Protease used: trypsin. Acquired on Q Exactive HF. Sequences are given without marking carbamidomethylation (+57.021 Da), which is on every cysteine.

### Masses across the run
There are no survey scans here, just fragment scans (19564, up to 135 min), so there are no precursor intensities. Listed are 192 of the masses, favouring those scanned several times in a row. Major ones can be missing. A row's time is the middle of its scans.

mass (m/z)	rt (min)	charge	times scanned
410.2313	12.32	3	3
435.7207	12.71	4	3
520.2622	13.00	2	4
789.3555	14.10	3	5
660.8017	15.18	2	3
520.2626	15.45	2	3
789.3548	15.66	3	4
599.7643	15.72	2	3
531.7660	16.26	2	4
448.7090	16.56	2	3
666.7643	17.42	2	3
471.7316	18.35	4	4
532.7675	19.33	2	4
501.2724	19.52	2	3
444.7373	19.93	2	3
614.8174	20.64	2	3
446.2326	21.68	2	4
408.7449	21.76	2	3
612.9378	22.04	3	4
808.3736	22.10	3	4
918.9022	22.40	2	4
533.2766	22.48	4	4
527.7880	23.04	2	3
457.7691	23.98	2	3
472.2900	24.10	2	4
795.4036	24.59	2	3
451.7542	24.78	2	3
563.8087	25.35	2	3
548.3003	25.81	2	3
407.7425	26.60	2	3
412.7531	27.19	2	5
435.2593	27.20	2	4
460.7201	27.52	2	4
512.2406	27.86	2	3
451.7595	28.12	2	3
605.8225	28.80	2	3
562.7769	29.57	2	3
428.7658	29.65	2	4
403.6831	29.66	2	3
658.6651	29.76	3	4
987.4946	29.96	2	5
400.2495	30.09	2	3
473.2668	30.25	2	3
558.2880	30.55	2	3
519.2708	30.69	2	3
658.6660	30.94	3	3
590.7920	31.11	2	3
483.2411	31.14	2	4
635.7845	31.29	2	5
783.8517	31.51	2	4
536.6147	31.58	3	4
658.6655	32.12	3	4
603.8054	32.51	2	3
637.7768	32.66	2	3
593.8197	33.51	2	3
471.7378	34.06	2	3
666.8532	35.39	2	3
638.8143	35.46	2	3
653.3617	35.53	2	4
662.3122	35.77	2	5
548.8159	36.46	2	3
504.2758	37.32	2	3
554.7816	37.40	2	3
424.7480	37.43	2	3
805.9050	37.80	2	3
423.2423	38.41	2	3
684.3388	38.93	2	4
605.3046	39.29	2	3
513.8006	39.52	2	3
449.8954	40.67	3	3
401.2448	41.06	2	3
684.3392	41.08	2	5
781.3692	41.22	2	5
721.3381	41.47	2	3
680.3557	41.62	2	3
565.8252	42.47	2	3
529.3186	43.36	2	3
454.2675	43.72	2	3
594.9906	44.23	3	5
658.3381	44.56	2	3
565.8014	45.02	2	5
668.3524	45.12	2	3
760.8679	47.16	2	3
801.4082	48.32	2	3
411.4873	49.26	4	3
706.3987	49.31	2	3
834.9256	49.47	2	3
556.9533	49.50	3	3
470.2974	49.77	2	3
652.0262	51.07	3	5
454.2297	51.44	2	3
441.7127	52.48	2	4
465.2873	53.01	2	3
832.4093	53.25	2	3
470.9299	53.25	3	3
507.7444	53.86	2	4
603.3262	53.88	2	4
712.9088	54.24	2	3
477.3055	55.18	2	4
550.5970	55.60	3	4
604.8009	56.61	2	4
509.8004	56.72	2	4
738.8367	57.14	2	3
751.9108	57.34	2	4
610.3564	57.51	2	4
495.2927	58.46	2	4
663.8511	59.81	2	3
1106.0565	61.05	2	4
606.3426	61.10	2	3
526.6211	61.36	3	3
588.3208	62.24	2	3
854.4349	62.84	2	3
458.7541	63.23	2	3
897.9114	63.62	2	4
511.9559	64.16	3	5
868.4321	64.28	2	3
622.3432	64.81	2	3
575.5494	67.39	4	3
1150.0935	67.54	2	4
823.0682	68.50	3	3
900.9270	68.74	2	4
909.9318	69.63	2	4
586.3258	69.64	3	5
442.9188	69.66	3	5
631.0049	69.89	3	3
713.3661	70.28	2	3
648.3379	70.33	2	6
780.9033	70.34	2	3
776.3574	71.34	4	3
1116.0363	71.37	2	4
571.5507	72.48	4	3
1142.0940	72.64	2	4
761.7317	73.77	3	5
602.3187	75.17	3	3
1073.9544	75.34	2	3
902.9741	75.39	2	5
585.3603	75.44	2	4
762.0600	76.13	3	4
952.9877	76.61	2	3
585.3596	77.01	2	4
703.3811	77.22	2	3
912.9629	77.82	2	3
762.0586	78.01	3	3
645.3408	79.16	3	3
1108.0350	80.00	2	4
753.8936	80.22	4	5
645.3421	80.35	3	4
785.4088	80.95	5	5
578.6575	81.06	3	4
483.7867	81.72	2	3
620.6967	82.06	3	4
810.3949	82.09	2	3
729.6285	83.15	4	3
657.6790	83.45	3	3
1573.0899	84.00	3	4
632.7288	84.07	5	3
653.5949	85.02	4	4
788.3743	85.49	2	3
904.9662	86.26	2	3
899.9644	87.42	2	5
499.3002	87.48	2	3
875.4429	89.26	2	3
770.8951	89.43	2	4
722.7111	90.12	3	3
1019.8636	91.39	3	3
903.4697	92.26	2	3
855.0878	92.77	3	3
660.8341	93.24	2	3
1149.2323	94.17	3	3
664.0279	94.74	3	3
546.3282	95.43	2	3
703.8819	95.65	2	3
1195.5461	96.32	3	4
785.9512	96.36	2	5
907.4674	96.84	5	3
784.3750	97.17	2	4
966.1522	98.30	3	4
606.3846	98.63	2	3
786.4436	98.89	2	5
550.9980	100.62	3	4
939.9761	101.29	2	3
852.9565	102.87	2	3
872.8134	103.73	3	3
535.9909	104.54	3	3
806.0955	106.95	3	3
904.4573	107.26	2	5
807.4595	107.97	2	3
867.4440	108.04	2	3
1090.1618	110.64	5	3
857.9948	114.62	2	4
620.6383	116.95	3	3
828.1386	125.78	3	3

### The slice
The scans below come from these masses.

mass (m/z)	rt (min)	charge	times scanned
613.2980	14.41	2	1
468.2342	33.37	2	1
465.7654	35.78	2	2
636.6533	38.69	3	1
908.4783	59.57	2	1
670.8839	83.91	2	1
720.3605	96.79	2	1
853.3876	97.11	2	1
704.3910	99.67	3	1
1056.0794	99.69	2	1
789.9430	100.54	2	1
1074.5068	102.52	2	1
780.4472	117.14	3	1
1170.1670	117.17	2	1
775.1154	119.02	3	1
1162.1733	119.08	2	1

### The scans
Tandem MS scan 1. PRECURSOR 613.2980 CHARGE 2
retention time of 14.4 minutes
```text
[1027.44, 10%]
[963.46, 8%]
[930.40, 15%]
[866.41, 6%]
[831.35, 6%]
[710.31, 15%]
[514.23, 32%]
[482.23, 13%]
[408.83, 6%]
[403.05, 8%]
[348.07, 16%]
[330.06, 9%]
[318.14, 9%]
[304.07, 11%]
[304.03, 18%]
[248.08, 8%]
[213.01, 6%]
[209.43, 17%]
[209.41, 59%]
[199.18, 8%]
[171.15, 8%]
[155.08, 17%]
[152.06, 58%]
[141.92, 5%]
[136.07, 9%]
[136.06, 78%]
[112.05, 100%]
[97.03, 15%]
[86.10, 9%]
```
Putative peptide: VVPGYGGGM[Oxidation]SSAK
Reliability: 0.90
Peak assignments: imm(Y) = 136.07 | a2 = 171.15 | y7-H2O²⁺ = 318.14 | y11-CH4SO²⁺ = 482.23 | y11²⁺ = 514.23 | y8 = 710.31 | y10 = 930.40 | y11 = 1027.44

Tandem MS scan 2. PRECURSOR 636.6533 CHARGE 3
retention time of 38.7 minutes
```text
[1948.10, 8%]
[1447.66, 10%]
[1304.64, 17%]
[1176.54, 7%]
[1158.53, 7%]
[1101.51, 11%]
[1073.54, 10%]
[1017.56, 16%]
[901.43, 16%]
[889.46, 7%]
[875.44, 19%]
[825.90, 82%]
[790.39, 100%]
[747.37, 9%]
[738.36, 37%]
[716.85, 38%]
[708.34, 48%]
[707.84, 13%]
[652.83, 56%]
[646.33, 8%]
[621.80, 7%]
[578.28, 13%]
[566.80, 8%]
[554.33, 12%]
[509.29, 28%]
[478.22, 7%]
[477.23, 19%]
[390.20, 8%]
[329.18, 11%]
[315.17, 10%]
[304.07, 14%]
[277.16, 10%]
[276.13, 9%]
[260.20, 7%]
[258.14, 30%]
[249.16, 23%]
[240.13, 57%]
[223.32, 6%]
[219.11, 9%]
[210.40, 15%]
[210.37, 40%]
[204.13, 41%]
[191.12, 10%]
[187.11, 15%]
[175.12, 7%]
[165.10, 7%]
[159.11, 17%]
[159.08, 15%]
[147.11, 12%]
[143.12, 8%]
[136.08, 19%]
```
Putative peptide: ASVAFQGDDARVLTSGEGK
Reliability: 0.99
Peak assignments: y1 = 147.11 | b2 = 159.08 | y2-NH3 = 187.11 | int(AF-CO) = 191.12 | y2 = 204.13 | int(AF) = 219.11 | b3-H2O = 240.13 | b3 = 258.14 | int(FQ) = 276.13 | y3-H2O = 315.17 | b4 = 329.18 | y4 = 390.20 | y5 = 477.23 | y10²⁺ = 509.29 | y11²⁺ = 566.80 | y6 = 578.28 | y13²⁺ = 652.83 | b14-NH3²⁺ = 707.84 | y14-NH3²⁺ = 708.34 | y14²⁺ = 716.85 | y15²⁺ = 790.39 | y16²⁺ = 825.90 | y17²⁺ = 875.44 | y10 = 1017.56 | y13 = 1304.64

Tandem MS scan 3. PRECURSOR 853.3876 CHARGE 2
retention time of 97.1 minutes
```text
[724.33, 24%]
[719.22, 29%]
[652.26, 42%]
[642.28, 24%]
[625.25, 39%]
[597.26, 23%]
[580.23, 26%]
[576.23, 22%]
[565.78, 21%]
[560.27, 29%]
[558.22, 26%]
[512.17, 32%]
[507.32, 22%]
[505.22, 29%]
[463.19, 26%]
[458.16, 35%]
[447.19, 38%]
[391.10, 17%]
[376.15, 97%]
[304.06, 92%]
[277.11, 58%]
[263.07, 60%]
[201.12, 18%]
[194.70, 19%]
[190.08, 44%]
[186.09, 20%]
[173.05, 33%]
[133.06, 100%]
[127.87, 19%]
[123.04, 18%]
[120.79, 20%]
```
Putative peptide: ANNNDIVEAIM[Oxidation]DLSGN
Reliability: 0.90
Peak assignments: y1 = 133.06 | y2-NH3 = 173.05 | b2 = 186.09 | y2 = 190.08 | int(LS) = 201.12 | int(M[Oxidation]D) = 263.07 | y3 = 277.11 | int(IM[Oxidation]D) = 376.15 | int(AIM[Oxidation]D) = 447.19 | int(M[Oxidation]DLS) = 463.19 | y5 = 505.22 | b5-NH3 = 512.17 | b6-NH3 = 625.25 | b6 = 642.28 | y6 = 652.26 | b7-NH3 = 724.33

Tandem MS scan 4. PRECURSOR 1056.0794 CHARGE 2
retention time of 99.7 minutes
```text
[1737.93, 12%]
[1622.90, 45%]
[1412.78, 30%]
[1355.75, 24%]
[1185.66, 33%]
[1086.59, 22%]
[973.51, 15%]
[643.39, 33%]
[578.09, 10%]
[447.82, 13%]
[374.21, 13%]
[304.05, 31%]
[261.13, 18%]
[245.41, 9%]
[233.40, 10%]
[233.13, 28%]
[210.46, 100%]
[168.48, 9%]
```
Putative peptide: M[Oxidation]LLDPLGGIVLTNDGNAILR
Reliability: 0.90
Peak assignments: a2 = 233.13 | b2 = 261.13 | b3 = 374.21 | y6 = 643.39 | y9 = 973.51 | y10 = 1086.59 | y11 = 1185.66 | y13 = 1355.75 | y14 = 1412.78 | y16 = 1622.90 | y17 = 1737.93

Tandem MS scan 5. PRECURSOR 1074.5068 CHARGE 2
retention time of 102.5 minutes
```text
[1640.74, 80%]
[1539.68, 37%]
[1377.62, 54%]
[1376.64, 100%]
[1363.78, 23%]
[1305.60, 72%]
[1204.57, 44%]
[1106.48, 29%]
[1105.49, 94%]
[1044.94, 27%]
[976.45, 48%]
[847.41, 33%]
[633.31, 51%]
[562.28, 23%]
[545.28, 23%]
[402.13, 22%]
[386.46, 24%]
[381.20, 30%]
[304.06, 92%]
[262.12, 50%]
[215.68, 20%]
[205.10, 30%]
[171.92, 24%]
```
Putative peptide: GFGFVTYATVEEVDAAMNAR
Reliability: 0.90
Peak assignments: b2 = 205.10 | b3 = 262.12 | y5 = 562.28 | y6 = 633.31 | y8 = 847.41 | y9 = 976.45 | y10 = 1105.49 | y11 = 1204.57 | y12 = 1305.60 | y13 = 1376.64 | y14 = 1539.68 | y15 = 1640.74

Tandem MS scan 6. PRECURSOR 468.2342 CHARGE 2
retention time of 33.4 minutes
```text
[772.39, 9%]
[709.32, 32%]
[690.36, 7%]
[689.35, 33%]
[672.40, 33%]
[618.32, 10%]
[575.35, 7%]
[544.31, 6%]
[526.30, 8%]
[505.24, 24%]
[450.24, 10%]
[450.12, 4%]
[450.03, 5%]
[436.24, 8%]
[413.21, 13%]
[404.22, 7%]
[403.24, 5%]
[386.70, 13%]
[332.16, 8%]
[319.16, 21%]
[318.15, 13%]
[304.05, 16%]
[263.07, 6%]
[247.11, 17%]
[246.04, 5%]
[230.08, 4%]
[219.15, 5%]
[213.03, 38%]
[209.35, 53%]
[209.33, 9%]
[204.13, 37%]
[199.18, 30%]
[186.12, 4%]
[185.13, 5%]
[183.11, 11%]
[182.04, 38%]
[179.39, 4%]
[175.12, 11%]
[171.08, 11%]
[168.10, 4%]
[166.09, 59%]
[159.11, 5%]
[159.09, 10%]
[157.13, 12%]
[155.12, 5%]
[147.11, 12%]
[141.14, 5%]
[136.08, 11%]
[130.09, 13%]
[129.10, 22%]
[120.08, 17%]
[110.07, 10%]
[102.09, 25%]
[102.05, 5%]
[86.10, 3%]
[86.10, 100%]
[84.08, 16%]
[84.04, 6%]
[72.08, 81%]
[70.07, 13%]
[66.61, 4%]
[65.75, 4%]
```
Putative peptide: VM[Oxidation]AIWDGK
Reliability: 0.99
Peak assignments: imm(V) = 72.08 | imm(K-NH3) = 84.08 | imm(L/I) = 86.10 | y1-H2O = 129.10 | y1-NH3 = 130.09 | y1 = 147.11 | imm(W) = 159.09 | b2-CH4SO = 183.11 | y2-H2O = 186.12 | y2 = 204.13 | b2 = 247.11 | b3 = 318.15 | y3 = 319.16 | int(M[Oxidation]AI) = 332.16 | b4-H2O = 413.21 | prec-CH4SO²⁺ = 436.24 | y4 = 505.24 | y5 = 618.32 | y6 = 689.35 | y7-CH4SO = 772.39

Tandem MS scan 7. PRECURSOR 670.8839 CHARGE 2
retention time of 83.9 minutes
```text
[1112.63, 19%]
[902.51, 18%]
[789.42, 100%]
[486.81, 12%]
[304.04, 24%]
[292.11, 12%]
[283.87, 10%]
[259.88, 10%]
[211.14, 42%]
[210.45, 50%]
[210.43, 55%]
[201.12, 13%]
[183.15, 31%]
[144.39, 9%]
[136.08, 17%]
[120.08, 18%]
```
Putative peptide: EVPLLPLQEFR
Reliability: 0.90
Peak assignments: imm(F) = 120.08 | a2 = 201.12 | y6 = 789.42 | y7 = 902.51 | y9 = 1112.63

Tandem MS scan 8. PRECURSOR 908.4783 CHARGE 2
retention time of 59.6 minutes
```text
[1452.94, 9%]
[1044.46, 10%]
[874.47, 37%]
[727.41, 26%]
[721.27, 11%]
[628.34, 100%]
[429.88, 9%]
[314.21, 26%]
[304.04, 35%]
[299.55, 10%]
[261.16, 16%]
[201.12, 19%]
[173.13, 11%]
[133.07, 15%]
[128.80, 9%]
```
Putative peptide: DVRTRPEVGEM[Oxidation]LRNK
Reliability: 0.25
Peak assignments: y2 = 261.16 | b5 = 628.34

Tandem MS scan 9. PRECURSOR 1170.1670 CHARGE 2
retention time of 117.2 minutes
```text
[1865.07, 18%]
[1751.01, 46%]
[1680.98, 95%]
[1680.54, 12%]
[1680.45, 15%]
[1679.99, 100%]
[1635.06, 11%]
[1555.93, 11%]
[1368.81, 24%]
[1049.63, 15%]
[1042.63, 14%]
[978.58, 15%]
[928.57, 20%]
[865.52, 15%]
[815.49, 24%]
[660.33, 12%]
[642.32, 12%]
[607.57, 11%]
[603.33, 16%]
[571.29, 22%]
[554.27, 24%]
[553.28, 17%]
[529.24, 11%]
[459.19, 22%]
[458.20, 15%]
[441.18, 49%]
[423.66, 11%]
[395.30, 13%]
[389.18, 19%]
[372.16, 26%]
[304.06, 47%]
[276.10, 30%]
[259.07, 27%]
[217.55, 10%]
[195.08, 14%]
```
Putative peptide: QM[Oxidation]LSIAPTLAQQLLLVDEVLK
Reliability: 0.90
Peak assignments: b2-NH3 = 259.07 | b2 = 276.10 | b3-NH3 = 372.16 | b3 = 389.18 | b4-H2O = 458.20 | b4-NH3 = 459.19 | b5-H2O = 571.29 | y5 = 603.33 | b6-H2O = 642.32 | b6 = 660.33 | y7 = 815.49 | y8 = 928.57 | y12 = 1368.81 | y15 = 1679.99 | y16 = 1751.01

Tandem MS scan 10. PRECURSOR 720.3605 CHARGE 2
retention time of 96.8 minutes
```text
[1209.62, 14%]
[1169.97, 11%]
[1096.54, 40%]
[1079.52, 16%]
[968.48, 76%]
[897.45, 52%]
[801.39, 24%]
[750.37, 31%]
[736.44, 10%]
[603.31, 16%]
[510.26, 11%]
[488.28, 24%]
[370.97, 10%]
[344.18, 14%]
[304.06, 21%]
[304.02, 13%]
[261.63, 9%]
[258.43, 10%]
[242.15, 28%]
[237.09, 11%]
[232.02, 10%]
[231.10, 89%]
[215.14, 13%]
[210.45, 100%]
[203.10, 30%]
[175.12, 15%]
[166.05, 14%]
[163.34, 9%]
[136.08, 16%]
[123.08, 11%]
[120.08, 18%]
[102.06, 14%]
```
Putative peptide: TEIQAFFDALER
Reliability: 0.99
Peak assignments: imm(E) = 102.06 | imm(F) = 120.08 | y1 = 175.12 | a2 = 203.10 | b2 = 231.10 | int(IQ) = 242.15 | b3 = 344.18 | y4 = 488.28 | y5 = 603.31 | y6 = 750.37 | y7 = 897.45 | y8 = 968.48 | y9-NH3 = 1079.52 | y9 = 1096.54 | y10 = 1209.62

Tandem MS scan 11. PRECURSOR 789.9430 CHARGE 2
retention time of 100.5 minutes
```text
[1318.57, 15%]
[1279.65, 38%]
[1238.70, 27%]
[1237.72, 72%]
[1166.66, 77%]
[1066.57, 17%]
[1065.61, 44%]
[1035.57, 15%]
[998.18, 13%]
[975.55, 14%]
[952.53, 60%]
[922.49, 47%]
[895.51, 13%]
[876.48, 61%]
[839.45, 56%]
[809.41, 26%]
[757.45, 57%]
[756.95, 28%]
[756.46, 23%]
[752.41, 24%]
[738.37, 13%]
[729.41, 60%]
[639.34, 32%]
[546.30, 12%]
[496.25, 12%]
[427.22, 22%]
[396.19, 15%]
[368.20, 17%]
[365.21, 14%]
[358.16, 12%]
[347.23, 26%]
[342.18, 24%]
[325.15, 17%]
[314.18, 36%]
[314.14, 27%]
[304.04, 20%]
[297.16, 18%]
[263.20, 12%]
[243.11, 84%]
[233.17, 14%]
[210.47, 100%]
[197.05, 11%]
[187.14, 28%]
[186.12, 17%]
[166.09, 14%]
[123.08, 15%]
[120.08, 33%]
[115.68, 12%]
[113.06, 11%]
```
Putative peptide: AGNVATLISLYESLK
Reliability: 0.99
Peak assignments: b3 = 243.11 | a4 = 314.18 | b4-NH3 = 325.15 | b4 = 342.18 | y3 = 347.23 | b5-NH3 = 396.19 | b6-H2O = 496.25 | y5 = 639.34 | y6 = 752.41 | y7 = 839.45 | y8 = 952.53 | y9 = 1065.61 | y10 = 1166.66 | y11 = 1237.72

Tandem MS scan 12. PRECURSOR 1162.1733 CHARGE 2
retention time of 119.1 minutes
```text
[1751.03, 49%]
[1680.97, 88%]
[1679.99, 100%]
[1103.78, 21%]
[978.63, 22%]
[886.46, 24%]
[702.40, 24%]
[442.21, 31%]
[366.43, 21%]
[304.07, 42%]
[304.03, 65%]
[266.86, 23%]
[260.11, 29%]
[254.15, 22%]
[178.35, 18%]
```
Relative to scan 9, this peptide measures about 15.99 Da lighter. Shared peaks include scan 9's y15 and y16. Moved by the same mass: scan 9's b2 to 260.11.
Putative peptide: QMLSIAPTLAQQLLLVDEVLK
Reliability: 0.60
Peak assignments: b2 = 260.11 | b4-H2O = 442.21 | y6 = 702.40 | y15 = 1679.99 | y16 = 1751.03

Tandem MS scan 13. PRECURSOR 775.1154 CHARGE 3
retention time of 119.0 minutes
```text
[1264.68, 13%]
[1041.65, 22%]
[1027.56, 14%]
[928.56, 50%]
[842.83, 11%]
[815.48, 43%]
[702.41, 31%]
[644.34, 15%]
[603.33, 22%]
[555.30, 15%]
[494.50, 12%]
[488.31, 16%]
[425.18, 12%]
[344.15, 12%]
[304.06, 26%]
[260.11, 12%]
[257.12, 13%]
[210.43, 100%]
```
Compared with scan 9, this peptide measures about 16.00 Da lighter. The peaks in common include that scan's y5, y7 and y8. Moved by the same mass: scan 9's b2 to 260.11, b6 to 644.34.
Putative peptide: QMLSIAPTLAQQLLLVDEVLK
Reliability: 0.90
Peak assignments: int(QQ) = 257.12 | b2 = 260.11 | int(VDE) = 344.15 | y4 = 488.31 | b5-H2O = 555.30 | y5 = 603.33 | b6 = 644.34 | y6 = 702.41 | y7 = 815.48 | y8 = 928.56 | y9 = 1041.65 | b12-H2O = 1264.68

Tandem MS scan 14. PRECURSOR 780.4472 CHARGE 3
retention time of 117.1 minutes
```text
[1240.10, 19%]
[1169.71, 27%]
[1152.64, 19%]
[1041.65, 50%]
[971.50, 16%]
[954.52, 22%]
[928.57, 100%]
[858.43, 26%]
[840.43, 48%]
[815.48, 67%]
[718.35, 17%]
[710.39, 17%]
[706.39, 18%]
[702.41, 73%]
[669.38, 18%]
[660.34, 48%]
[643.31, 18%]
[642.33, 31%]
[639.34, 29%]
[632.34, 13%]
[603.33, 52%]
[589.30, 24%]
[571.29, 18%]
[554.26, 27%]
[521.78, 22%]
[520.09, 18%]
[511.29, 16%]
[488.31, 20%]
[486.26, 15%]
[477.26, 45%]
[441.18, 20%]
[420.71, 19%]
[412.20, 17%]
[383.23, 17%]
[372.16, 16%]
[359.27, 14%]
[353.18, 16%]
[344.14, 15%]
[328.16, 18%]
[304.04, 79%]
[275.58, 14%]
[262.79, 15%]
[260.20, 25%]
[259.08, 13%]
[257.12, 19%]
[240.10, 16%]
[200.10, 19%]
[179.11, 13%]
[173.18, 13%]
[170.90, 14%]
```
The same neutral mass as scan 9, in a different charge state and at about the same time. Shared peaks include scan 9's b6, y5, y7 and y8.
Putative peptide: QM[Oxidation]LSIAPTLAQQLLLVDEVLK
Reliability: 0.99
Peak assignments: int(AQ) = 200.10 | int(QQ) = 257.12 | b2-NH3 = 259.08 | y2 = 260.20 | int(AQQ) = 328.16 | int(VDE) = 344.14 | y3 = 359.27 | b3-NH3 = 372.16 | int(IAPT) = 383.23 | y4 = 488.31 | b5-H2O = 571.29 | b5 = 589.30 | y5 = 603.33 | a6 = 632.34 | int(PTLAQQ) = 639.34 | b6-H2O = 642.33 | b6-NH3 = 643.31 | b6 = 660.34 | y6 = 702.41 | y7 = 815.48 | b8-H2O = 840.43 | b8 = 858.43 | y8 = 928.57 | b9 = 971.50 | y9 = 1041.65 | y10 = 1169.71

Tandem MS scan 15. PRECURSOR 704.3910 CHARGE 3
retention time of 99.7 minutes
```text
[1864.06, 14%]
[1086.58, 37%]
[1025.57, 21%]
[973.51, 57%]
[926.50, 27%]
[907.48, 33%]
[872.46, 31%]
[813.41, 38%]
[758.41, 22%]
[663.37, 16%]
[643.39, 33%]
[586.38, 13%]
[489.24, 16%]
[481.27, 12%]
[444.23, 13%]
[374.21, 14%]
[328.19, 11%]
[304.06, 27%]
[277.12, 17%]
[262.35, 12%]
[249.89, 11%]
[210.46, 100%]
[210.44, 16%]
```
The same neutral mass as scan 4, in a different charge state and at about the same time. The peaks in common include scan 4's b3, y6, y9 and y10.
Putative peptide: M[Oxidation]LLDPLGGIVLTNDGNAILR
Reliability: 0.90
Peak assignments: b3 = 374.21 | b4 = 489.24 | y6 = 643.39 | y7 = 758.41 | b8 = 813.41 | y8 = 872.46 | b9 = 926.50 | y9 = 973.51 | b10 = 1025.57 | y10 = 1086.58

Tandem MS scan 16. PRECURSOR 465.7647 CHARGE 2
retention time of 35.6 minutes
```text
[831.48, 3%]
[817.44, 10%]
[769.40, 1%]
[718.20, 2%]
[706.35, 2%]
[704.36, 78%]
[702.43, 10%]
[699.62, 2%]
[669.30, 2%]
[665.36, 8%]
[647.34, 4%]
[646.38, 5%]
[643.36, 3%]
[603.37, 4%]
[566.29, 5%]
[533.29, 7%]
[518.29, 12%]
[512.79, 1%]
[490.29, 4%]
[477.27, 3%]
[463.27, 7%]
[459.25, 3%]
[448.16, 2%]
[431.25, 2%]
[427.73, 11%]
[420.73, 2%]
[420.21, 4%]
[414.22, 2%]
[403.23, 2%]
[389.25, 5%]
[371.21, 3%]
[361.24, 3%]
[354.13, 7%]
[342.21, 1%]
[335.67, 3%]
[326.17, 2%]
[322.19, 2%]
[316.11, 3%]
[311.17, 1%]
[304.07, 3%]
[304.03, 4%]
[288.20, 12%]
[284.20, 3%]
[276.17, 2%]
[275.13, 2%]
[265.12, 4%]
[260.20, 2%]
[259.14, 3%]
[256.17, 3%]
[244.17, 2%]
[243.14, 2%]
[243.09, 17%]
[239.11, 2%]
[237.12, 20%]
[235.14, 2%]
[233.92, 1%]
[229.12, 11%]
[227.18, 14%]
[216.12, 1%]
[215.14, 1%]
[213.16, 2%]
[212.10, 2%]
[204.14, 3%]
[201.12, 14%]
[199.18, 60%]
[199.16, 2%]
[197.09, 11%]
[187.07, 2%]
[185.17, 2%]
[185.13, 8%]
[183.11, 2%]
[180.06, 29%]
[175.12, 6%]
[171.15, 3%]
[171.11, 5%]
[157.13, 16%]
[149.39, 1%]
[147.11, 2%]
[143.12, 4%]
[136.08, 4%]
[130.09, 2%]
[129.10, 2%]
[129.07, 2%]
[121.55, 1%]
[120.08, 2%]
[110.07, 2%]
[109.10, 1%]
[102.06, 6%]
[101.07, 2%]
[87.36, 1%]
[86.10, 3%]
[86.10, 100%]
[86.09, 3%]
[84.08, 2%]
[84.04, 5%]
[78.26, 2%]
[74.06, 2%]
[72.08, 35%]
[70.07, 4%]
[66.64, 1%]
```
Putative peptide: LLGEELTR
Reliability: 0.99
Peak assignments: imm(T) = 74.06 | imm(E-H2O) = 84.04 | imm(L/I) = 86.10 | imm(E) = 102.06 | int(LG-CO) = 143.12 | int(LG) = 171.11 | y1 = 175.12 | int(GE) = 187.07 | a2 = 199.18 | int(LT) = 215.14 | b2 = 227.18 | int(EL) = 243.14 | y2-NH3 = 259.14 | y2 = 276.17 | b3 = 284.20 | int(GEE) = 316.11 | y3 = 389.25 | y4 = 518.29 | y5 = 647.34 | y6 = 704.36 | y7 = 817.44

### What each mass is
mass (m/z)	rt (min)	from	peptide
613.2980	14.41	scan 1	VVPGYGGGM[Oxidation]SSAK
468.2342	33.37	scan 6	VM[Oxidation]AIWDGK
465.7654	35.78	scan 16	LLGEELTR
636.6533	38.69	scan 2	ASVAFQGDDARVLTSGEGK
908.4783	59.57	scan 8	DVRTRPEVGEM[Oxidation]LRNK (only a guess)
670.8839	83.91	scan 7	EVPLLPLQEFR
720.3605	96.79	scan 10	TEIQAFFDALER
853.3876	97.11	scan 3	ANNNDIVEAIM[Oxidation]DLSGN
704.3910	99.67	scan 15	M[Oxidation]LLDPLGGIVLTNDGNAILR
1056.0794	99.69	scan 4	M[Oxidation]LLDPLGGIVLTNDGNAILR
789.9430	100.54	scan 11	AGNVATLISLYESLK
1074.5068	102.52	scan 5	GFGFVTYATVEEVDAAMNAR
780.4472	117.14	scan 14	QM[Oxidation]LSIAPTLAQQLLLVDEVLK
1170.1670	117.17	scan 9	QM[Oxidation]LSIAPTLAQQLLLVDEVLK
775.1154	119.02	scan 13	QMLSIAPTLAQQLLLVDEVLK
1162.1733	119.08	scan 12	QMLSIAPTLAQQLLLVDEVLK (uncertain)